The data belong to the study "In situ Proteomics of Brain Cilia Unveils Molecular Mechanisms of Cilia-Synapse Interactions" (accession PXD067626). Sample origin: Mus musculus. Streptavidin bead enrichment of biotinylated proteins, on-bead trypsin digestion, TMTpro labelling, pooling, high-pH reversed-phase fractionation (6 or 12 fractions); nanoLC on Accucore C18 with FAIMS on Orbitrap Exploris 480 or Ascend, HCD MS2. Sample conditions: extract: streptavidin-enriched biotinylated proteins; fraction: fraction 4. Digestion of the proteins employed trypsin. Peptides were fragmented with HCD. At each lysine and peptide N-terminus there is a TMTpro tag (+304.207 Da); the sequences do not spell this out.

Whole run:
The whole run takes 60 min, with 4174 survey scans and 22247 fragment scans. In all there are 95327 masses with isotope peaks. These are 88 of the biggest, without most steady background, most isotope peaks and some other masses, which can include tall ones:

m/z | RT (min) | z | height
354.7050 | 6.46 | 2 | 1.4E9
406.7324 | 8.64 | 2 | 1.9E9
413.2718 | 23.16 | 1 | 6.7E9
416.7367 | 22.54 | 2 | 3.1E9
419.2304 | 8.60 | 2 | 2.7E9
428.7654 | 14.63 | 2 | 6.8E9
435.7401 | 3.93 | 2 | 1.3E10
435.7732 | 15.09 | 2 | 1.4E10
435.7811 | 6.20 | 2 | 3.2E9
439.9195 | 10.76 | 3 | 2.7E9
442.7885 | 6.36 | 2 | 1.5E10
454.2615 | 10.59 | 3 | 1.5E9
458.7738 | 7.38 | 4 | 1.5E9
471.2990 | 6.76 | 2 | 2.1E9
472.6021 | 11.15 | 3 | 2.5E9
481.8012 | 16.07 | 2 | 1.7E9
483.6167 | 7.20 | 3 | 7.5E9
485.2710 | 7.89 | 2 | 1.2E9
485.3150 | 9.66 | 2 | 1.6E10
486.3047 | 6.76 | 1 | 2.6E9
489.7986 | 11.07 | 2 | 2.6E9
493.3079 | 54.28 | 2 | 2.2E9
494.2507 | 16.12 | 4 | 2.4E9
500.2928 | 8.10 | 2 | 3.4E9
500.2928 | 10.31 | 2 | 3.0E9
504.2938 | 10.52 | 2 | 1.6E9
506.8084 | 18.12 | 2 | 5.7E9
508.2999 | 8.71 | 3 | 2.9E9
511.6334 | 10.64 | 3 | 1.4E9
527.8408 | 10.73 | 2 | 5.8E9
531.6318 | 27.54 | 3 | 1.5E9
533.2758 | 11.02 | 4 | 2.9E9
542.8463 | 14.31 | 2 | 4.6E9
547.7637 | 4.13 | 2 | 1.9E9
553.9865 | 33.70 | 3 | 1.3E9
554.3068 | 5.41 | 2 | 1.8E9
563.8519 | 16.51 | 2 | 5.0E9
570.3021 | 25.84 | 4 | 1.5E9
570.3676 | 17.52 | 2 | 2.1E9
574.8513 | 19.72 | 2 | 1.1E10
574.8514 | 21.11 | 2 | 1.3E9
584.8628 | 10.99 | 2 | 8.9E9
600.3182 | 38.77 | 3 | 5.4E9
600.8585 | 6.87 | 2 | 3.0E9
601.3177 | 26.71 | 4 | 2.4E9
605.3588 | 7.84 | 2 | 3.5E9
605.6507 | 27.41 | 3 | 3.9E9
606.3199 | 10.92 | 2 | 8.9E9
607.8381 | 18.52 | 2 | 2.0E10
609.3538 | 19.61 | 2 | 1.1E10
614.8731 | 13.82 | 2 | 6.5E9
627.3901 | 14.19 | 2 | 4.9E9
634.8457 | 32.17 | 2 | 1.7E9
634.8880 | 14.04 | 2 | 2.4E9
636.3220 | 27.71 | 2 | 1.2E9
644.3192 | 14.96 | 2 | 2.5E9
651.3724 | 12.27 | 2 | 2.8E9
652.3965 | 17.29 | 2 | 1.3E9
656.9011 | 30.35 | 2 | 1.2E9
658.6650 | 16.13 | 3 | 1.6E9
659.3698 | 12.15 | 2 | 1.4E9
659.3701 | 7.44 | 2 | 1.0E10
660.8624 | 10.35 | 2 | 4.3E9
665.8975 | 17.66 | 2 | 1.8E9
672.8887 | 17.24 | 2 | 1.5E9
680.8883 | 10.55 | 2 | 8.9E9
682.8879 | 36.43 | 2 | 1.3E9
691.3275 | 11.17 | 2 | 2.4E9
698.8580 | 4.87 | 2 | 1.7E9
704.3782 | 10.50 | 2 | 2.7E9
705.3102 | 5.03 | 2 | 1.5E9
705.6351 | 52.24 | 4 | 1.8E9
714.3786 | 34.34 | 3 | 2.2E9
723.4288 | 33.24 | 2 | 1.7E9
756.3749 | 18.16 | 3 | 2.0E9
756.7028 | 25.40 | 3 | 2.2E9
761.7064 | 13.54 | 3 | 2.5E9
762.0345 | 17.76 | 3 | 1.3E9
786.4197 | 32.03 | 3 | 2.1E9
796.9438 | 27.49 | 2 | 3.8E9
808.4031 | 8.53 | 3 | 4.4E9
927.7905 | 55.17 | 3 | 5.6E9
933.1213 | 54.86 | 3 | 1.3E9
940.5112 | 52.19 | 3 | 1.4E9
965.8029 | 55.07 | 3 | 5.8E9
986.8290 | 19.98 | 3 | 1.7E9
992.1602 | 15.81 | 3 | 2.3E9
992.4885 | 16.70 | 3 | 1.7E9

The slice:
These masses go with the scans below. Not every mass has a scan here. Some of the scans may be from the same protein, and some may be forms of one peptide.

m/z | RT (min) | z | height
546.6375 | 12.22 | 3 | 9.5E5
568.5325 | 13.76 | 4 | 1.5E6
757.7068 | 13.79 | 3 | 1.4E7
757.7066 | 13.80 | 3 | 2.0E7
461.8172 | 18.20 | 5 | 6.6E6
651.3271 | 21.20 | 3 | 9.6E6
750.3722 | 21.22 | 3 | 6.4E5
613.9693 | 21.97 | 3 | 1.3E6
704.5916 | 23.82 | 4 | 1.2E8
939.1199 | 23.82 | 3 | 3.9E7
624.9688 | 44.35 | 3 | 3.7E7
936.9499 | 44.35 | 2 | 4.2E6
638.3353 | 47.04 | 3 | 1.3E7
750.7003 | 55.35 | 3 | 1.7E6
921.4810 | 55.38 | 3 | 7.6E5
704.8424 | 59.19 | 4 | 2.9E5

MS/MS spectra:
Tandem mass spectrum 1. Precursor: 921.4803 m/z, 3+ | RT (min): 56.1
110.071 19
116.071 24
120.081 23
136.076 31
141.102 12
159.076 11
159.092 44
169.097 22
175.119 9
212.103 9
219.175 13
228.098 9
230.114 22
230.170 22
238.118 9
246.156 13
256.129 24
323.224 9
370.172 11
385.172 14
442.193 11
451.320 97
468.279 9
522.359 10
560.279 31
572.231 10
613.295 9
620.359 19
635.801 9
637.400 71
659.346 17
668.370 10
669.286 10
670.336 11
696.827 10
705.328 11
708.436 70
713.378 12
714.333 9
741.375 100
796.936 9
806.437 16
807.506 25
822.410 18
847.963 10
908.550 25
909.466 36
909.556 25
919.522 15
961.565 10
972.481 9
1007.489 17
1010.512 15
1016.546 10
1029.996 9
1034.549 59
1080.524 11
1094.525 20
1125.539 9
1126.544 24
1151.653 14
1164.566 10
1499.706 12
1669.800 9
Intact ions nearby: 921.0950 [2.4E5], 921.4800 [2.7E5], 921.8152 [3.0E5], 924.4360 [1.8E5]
Explained peaks: {"451.32": "y1", "637.40": "y2", "708.44": "y3", "807.51": "y4", "908.55": "y5", "1151.65": "y7", "468.28": "b1", "670.34": "b3", "741.38": "b4", "909.47": "b6", "1010.51": "b7", "1125.54": "b8", "713.38": "a4", "141.10": "AP-CO internal", "159.08": "SA internal", "169.10": "AP internal", "212.10": "GTA-H2O internal", "230.11": "GTA internal", "238.12": "SAP-H2O internal", "256.13": "SAP internal", "385.17": "PATD internal", "442.19": "PATDG internal", "136.08": "Imm-Y", "159.09": "Imm-W", "909.56": "y5 iso1"}
Candidate: YDSAPATDGSGTALGWTVAWK, 0.99
From: Streptavidin (P22629, Streptomyces avidinii), a common contaminant

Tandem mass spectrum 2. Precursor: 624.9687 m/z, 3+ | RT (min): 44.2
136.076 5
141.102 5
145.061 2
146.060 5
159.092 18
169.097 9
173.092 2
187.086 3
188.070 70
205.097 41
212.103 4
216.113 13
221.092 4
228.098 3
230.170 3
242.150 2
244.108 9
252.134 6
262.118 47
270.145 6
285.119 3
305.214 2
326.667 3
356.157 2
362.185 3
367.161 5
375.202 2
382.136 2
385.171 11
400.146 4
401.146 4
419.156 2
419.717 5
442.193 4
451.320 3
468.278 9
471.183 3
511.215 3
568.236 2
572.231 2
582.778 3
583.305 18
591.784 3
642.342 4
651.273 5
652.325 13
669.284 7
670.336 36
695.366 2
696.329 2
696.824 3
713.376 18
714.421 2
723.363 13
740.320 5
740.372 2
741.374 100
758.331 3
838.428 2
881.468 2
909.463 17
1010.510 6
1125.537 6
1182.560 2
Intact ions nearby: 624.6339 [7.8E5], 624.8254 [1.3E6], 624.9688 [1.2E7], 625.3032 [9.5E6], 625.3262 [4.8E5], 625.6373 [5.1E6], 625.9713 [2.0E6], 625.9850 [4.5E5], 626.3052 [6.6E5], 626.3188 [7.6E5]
Against scan 1, the neutral mass is about 889.53 Da lighter. Recurring here: scan 1's b1, b3, b4, b6, b7 and b8. Shifted by that mass: that scan's y7 to 262.12 (y2 here).
Explained peaks: {"205.10": "y1", "262.12": "y2", "375.20": "y3", "468.28": "b1", "583.31": "b2", "670.34": "b3", "741.37": "b4", "838.43": "b5", "909.46": "b6", "1010.51": "b7", "1125.54": "b8", "1182.56": "b9", "187.09": "y1-H2O", "244.11": "y2-H2O", "652.33": "b3-H2O", "723.36": "b4-H2O", "642.34": "a3", "713.38": "a4", "881.47": "a6", "141.10": "AP-CO internal", "145.06": "GS internal", "169.10": "AP internal", "173.09": "AT internal", "242.15": "ALG internal", "252.13": "PAT-H2O internal", "270.15": "PAT internal", "385.17": "PATD internal", "442.19": "PATDG internal", "136.08": "Imm-Y", "159.09": "Imm-W", "305.21": "whole tag"}
Candidate: YDSAPATDGSGTALGW, 0.99
From: Streptavidin (P22629, Streptomyces avidinii), a common contaminant

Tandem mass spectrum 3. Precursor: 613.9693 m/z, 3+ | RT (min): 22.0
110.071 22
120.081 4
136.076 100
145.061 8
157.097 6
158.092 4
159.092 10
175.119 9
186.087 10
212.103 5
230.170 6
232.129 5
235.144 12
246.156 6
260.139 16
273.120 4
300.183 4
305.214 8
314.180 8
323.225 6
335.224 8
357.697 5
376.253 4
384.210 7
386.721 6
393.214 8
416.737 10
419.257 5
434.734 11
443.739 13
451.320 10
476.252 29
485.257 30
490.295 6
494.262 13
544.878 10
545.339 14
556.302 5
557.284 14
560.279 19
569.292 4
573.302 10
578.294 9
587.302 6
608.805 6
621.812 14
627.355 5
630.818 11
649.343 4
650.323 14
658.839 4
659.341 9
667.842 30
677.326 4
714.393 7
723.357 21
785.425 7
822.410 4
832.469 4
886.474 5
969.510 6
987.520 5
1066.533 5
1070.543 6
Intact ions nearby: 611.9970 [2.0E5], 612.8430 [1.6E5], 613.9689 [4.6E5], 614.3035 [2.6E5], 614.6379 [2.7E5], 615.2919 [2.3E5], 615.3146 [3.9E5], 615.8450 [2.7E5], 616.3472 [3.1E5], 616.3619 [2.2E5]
Explained peaks: {"232.13": "y3", "419.26": "b1", "490.30": "b2", "627.36": "b3", "314.18": "b3²⁺", "714.39": "b4", "357.70": "b4²⁺", "785.43": "b5", "393.21": "b5²⁺", "886.47": "b6", "443.74": "b6²⁺", "987.52": "b7", "494.26": "b7²⁺", "587.30": "b8²⁺", "630.82": "b9²⁺", "723.36": "b11²⁺", "384.21": "b5-H2O²⁺", "434.73": "b6-H2O²⁺", "969.51": "b7-H2O", "485.26": "b7-H2O²⁺", "578.29": "b8-H2O²⁺", "621.81": "b9-H2O²⁺", "650.32": "b10-H2O²⁺", "145.06": "SG internal", "157.10": "VG internal", "158.09": "GQ-CO internal", "186.09": "GQ internal", "273.12": "SGQ internal", "110.07": "Imm-H", "136.08": "Imm-Y", "159.09": "Imm-W", "305.21": "whole tag"}
Candidate: NAHSATTWSGQYVGG, 0.99
From: Streptavidin (P22629, Streptomyces avidinii), a common contaminant

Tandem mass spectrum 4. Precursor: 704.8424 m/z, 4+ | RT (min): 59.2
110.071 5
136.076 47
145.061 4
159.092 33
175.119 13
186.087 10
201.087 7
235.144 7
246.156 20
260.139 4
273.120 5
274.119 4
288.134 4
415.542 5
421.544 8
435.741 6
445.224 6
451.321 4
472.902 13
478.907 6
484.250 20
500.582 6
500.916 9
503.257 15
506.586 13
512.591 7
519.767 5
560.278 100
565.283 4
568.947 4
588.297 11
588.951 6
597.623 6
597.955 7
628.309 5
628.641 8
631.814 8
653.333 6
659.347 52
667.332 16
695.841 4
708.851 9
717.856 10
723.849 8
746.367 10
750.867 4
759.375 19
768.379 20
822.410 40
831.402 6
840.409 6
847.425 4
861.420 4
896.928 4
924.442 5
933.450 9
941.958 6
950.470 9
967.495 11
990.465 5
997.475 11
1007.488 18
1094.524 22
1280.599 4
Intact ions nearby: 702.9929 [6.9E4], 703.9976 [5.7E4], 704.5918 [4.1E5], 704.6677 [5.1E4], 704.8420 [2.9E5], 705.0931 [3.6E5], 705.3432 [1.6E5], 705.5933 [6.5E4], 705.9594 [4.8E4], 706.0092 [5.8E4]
Explained peaks: {"175.12": "y1", "246.16": "y2", "503.26": "y5", "560.28": "y6", "659.35": "y7", "822.41": "y8", "950.47": "y9", "1007.49": "y10", "1094.52": "y11", "1280.60": "y12", "967.50": "b5", "484.25": "b5²⁺", "519.77": "b6²⁺", "588.30": "b7²⁺", "631.81": "b8²⁺", "421.54": "b8³⁺", "667.33": "b9²⁺", "445.22": "b9³⁺", "717.86": "b10²⁺", "478.91": "b10³⁺", "768.38": "b11²⁺", "512.59": "b11³⁺", "861.42": "b12²⁺", "933.45": "b14²⁺", "997.48": "b15²⁺", "990.47": "y10-NH3", "708.85": "b10-H2O²⁺", "759.38": "b11-H2O²⁺", "924.44": "b14-H2O²⁺", "145.06": "SG internal", "186.09": "GQ internal", "201.09": "AE internal", "260.14": "TW-CO internal", "273.12": "SGQ internal", "274.12": "WS internal", "288.13": "TW internal", "110.07": "Imm-H", "136.08": "Imm-Y", "159.09": "Imm-W"}
Candidate: NNYRN[+0.9840]AHSATTWSGQYVGGAEAR at M+1, 0.50; N[+0.9840]NYRNAHSATTWSGQYVGGAEAR at M+1, 0.30; NN[+0.9840]YRNAHSATTWSGQYVGGAEAR at M+1, 0.10
From: Streptavidin (P22629, Streptomyces avidinii), a common contaminant

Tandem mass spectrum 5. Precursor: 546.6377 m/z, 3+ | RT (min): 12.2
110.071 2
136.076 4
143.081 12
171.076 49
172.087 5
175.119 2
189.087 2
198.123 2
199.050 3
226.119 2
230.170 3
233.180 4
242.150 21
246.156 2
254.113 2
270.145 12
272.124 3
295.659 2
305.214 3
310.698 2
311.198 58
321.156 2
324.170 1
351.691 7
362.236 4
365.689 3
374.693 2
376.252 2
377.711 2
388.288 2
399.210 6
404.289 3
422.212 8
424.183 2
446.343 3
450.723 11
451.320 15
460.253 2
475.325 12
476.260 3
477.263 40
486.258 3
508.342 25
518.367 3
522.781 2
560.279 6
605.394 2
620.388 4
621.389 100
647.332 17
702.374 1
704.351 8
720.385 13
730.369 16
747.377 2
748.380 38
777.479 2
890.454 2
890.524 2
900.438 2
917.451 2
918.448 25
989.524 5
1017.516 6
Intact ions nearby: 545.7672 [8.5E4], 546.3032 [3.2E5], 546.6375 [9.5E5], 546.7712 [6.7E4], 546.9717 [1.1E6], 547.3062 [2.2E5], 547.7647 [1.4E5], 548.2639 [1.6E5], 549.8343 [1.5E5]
Explained peaks: {"451.32": "y1", "508.34": "y2", "621.39": "y3", "311.20": "y3²⁺", "777.48": "y5", "890.52": "y6", "362.24": "b1", "477.26": "b2", "647.33": "b4", "748.38": "b5", "918.45": "b7", "1017.52": "b8", "730.37": "b5-H2O", "900.44": "b7-H2O", "720.39": "a5", "890.45": "a7", "989.52": "a8", "143.08": "P[+15.9949]G-CO internal", "171.08": "P[+15.9949]G internal", "254.11": "P[+15.9949]GT-H2O internal", "270.15": "P[+15.9949]GV internal", "272.12": "P[+15.9949]GT internal", "305.21": "whole tag"}
Candidate: GDP[+15.9949]GTP[+15.9949]GVP[+15.9949]GK, 0.75
From: Collagen alpha-1(IV) chain (Col4a1, P02463), if the peptide is right

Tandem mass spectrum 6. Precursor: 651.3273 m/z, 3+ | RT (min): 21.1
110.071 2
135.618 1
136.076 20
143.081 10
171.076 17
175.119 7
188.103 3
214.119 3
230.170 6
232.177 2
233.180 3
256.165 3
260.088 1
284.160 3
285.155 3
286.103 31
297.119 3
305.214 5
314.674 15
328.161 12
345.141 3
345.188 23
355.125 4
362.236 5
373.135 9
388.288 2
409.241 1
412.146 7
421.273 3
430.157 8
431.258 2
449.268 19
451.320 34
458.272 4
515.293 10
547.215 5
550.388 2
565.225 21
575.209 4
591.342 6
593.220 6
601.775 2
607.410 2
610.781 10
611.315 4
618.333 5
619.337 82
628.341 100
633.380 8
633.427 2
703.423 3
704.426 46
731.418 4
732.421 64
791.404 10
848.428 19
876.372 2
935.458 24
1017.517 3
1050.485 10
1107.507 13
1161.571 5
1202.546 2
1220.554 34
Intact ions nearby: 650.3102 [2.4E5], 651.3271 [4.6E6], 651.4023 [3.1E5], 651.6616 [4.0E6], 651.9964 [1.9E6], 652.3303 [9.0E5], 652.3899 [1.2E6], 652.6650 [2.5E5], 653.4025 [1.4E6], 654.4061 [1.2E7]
Explained peaks: {"175.12": "y1", "345.19": "y3", "458.27": "y4", "515.29": "y5", "628.34": "y6", "314.67": "y6²⁺", "791.40": "y7", "848.43": "y8", "935.46": "y9", "1050.49": "y10", "1107.51": "y11", "1220.55": "y12", "610.78": "y12²⁺", "362.24": "b1", "449.27": "b2", "619.34": "b4", "732.42": "b5", "1017.52": "b8", "1161.57": "b10", "328.16": "y3-NH3", "611.32": "y6-NH3", "1202.55": "y12-H2O", "601.78": "y12-H2O²⁺", "431.26": "b2-H2O", "421.27": "a2", "591.34": "a4", "704.43": "a5", "143.08": "P[+15.9949]G-CO internal", "171.08": "P[+15.9949]G internal", "260.09": "GDS internal", "284.16": "P[+15.9949]GI internal", "286.10": "P[+15.9949]GD internal", "373.14": "P[+15.9949]GDS internal", "430.16": "P[+15.9949]GDSG internal", "593.22": "P[+15.9949]GDSGY internal", "136.08": "Imm-Y", "305.21": "whole tag"}
Candidate: GSP[+15.9949]GIP[+15.9949]GDSGYP[+15.9949]GLP[+15.9949]GR, 0.75
From: Collagen alpha-1(IV) chain (Col4a1, P02463), if the peptide is right

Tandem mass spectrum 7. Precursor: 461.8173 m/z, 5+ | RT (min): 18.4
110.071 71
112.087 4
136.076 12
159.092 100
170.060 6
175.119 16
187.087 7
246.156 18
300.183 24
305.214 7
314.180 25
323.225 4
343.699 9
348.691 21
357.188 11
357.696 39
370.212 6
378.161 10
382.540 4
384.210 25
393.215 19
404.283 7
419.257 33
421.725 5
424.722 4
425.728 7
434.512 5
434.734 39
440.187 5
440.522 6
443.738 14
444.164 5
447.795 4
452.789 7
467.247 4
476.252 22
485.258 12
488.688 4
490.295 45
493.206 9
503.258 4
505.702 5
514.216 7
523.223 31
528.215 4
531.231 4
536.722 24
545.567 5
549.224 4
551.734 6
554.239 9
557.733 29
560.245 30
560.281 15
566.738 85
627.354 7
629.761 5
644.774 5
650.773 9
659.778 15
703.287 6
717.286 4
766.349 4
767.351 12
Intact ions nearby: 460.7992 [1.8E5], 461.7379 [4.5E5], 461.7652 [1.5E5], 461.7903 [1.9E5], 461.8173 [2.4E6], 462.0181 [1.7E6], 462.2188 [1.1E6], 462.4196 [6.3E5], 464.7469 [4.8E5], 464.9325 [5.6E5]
Explained peaks: no ion series assigned
Candidate: unidentified

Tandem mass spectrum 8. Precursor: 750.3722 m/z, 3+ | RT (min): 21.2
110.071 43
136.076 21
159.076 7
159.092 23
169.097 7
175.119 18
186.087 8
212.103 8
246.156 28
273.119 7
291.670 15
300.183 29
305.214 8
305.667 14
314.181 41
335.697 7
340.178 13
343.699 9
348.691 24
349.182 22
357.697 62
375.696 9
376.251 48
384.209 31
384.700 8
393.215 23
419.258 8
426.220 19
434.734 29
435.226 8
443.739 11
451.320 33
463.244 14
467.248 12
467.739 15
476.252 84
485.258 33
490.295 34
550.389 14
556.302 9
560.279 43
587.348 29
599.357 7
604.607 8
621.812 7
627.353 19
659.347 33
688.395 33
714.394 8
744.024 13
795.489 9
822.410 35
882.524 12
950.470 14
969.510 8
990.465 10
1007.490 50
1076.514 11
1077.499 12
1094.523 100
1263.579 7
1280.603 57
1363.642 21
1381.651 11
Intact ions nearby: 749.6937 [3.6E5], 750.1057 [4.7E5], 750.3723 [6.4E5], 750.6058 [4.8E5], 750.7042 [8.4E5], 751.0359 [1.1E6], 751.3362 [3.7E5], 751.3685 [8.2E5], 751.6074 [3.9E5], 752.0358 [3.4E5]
Explained peaks: {"175.12": "y1", "246.16": "y2", "560.28": "y6", "659.35": "y7", "822.41": "y8", "950.47": "y9", "1007.49": "y10", "1094.52": "y11", "1280.60": "y12", "1381.65": "y13", "419.26": "b1", "490.30": "b2", "627.35": "b3", "314.18": "b3²⁺", "357.70": "b4²⁺", "393.22": "b5²⁺", "434.73": "b6²⁺", "969.51": "b7", "485.26": "b7²⁺", "621.81": "b9²⁺", "990.47": "y10-NH3", "1076.51": "y11-H2O", "1077.50": "y11-NH3", "1263.58": "y12-NH3", "1363.64": "y13-H2O", "305.67": "b3-NH3²⁺", "348.69": "b4-H2O²⁺", "349.18": "b4-NH3²⁺", "384.21": "b5-H2O²⁺", "384.70": "b5-NH3²⁺", "426.22": "b6-NH3²⁺", "476.25": "b7-H2O²⁺", "599.36": "a3", "159.08": "SA internal", "186.09": "GQ internal", "273.12": "SGQ internal", "110.07": "Imm-H", "136.08": "Imm-Y", "159.09": "Imm-W", "305.21": "whole tag"}
Candidate: NAHSAT[-18.0106]TWSGQYVGGAEAR, 0.45; NAHSATT[-18.0106]WSGQYVGGAEAR, 0.40
From: Streptavidin (P22629, Streptomyces avidinii), a common contaminant

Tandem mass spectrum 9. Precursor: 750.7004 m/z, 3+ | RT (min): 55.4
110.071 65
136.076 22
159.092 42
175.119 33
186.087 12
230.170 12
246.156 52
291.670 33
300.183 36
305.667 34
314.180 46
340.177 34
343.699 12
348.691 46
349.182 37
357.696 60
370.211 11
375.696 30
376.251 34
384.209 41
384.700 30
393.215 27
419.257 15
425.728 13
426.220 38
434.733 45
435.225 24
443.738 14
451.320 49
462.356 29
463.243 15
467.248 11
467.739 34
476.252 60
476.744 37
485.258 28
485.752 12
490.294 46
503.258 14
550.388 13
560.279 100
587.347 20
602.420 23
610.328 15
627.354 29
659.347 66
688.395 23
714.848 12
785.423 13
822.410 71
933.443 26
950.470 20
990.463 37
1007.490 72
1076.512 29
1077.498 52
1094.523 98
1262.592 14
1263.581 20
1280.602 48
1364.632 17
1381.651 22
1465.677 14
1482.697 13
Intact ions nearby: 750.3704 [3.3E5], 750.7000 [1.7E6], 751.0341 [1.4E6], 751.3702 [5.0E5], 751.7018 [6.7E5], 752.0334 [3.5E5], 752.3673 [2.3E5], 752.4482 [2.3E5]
Explained peaks: no ion series assigned
Candidate: no confident match

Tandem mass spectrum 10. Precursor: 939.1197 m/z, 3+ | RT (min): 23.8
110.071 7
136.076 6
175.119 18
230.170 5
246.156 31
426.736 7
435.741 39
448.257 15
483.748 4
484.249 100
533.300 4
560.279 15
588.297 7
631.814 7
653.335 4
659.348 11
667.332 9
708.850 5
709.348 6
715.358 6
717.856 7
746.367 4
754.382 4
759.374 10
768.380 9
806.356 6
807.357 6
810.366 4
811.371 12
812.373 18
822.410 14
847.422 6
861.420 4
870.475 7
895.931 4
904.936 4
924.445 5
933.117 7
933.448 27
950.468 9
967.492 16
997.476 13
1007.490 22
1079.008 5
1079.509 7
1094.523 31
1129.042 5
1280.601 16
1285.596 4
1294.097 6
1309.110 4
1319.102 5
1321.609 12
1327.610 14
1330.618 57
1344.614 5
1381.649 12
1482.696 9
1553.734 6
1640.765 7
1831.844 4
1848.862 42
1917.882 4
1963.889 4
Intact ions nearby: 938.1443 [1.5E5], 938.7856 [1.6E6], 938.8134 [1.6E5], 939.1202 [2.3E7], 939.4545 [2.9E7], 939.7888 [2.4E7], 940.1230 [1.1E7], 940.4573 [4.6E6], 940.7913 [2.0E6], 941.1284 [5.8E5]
Explained peaks: {"175.12": "y1", "246.16": "y2", "560.28": "y6", "659.35": "y7", "822.41": "y8", "950.47": "y9", "1007.49": "y10", "1094.52": "y11", "1280.60": "y12", "1381.65": "y13", "1482.70": "y14", "1553.73": "y15", "1640.77": "y16", "1848.86": "y18", "1963.89": "y19", "533.30": "b2", "426.74": "b4²⁺", "967.49": "b5", "484.25": "b5²⁺", "588.30": "b7²⁺", "631.81": "b8²⁺", "667.33": "b9²⁺", "717.86": "b10²⁺", "768.38": "b11²⁺", "861.42": "b12²⁺", "904.94": "b13²⁺", "933.45": "b14²⁺", "997.48": "b15²⁺", "1079.01": "b16²⁺", "1285.60": "b21²⁺", "812.37": "y16-NH3²⁺", "1831.84": "y18-NH3", "708.85": "b10-H2O²⁺", "709.35": "b10-NH3²⁺", "759.37": "b11-H2O²⁺", "895.93": "b13-H2O²⁺", "924.45": "b14-H2O²⁺", "933.12": "prec-H2O³⁺", "110.07": "Imm-H", "136.08": "Imm-Y", "1079.51": "b16²⁺ iso1"}
Candidate: NNYRN[+0.9840]AHSATTWSGQYVGGAEAR, 0.99
From: Streptavidin (P22629, Streptomyces avidinii), a common contaminant

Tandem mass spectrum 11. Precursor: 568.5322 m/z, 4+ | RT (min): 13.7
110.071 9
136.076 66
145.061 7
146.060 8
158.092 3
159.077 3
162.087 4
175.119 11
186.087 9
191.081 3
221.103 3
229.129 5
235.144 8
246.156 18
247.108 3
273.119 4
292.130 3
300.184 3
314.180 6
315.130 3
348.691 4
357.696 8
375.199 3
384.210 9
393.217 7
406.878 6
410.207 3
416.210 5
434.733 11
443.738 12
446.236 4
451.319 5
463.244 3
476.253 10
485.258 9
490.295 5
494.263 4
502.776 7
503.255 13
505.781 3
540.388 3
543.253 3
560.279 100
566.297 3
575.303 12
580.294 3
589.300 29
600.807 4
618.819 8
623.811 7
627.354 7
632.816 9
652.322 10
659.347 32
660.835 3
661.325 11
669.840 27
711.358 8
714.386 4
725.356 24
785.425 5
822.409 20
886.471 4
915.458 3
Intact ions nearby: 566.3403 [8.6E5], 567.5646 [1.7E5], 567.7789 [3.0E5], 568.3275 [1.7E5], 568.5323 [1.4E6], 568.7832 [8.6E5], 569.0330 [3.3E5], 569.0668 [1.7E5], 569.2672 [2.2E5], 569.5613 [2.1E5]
Relative to scan 3, the neutral mass is about 431.21 Da heavier. The peaks in common include that scan's b3²⁺, b4, b4²⁺, b5, b5²⁺, b6, b6²⁺ and b7²⁺.
Explained peaks: {"175.12": "y1", "246.16": "y2", "375.20": "y3", "446.24": "y4", "503.26": "y5", "560.28": "y6", "659.35": "y7", "822.41": "y8", "490.30": "b2", "627.35": "b3", "314.18": "b3²⁺", "714.39": "b4", "357.70": "b4²⁺", "785.43": "b5", "393.22": "b5²⁺", "886.47": "b6", "443.74": "b6²⁺", "494.26": "b7²⁺", "589.30": "b8²⁺", "632.82": "b9²⁺", "661.33": "b10²⁺", "725.36": "b11²⁺", "158.09": "y1-NH3", "229.13": "y2-NH3", "543.25": "y6-NH3", "348.69": "b4-H2O²⁺", "384.21": "b5-H2O²⁺", "434.73": "b6-H2O²⁺", "485.26": "b7-H2O²⁺", "580.29": "b8-H2O²⁺", "623.81": "b9-H2O²⁺", "652.32": "b10-H2O²⁺", "145.06": "SG internal", "159.08": "SA internal", "186.09": "GQ internal", "273.12": "SGQ internal", "292.13": "TW[+3.9949] internal", "315.13": "GGAE internal", "110.07": "Imm-H", "136.08": "Imm-Y"}
Candidate: NAHSATTW[+3.9949]SGQYVGGAEAR, 0.90
From: Streptavidin (P22629, Streptomyces avidinii), a common contaminant

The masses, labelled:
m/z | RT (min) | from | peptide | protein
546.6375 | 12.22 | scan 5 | GDP[+15.9949]GTP[+15.9949]GVP[+15.9949]GK (uncertain) | Col4a1, if the peptide is right
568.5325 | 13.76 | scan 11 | NAHSATTW[+3.9949]SGQYVGGAEAR | Streptavidin (P22629) of Streptomyces avidinii, a contaminant
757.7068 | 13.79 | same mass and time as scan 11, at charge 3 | NAHSATTW[+3.9949]SGQYVGGAEAR | Streptavidin (P22629) of Streptomyces avidinii, a contaminant
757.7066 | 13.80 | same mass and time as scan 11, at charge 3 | NAHSATTW[+3.9949]SGQYVGGAEAR | Streptavidin (P22629) of Streptomyces avidinii, a contaminant
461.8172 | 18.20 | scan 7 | unknown | -
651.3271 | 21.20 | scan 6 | GSP[+15.9949]GIP[+15.9949]GDSGYP[+15.9949]GLP[+15.9949]GR (uncertain) | Col4a1, if the peptide is right
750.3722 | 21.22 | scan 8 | NAHSAT[-18.0106]TWSGQYVGGAEAR (site uncertain) | Streptavidin (P22629) of Streptomyces avidinii, a contaminant
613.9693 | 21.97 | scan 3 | NAHSATTWSGQYVGG | Streptavidin (P22629) of Streptomyces avidinii, a contaminant
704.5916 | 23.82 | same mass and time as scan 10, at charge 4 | NNYRN[+0.9840]AHSATTWSGQYVGGAEAR | Streptavidin (P22629) of Streptomyces avidinii, a contaminant
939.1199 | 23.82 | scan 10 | NNYRN[+0.9840]AHSATTWSGQYVGGAEAR | Streptavidin (P22629) of Streptomyces avidinii, a contaminant
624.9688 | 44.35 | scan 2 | YDSAPATDGSGTALGW | Streptavidin (P22629) of Streptomyces avidinii, a contaminant
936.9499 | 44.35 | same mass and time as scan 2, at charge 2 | YDSAPATDGSGTALGW | Streptavidin (P22629) of Streptomyces avidinii, a contaminant
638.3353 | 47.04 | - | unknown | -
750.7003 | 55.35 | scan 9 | unknown | -
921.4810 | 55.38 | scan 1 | YDSAPATDGSGTALGWTVAWK | Streptavidin (P22629) of Streptomyces avidinii, a contaminant
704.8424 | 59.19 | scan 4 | NNYRN[+0.9840]AHSATTWSGQYVGGAEAR at M+1 (uncertain) | Streptavidin (P22629) of Streptomyces avidinii, a contaminant

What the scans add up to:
- Scans 1, 2, 3, 4, 8, 10 and 11: 5 peptides of Streptavidin (P22629, Streptomyces avidinii), a common contaminant. These scans cover residues 84-127 of its 183 residues.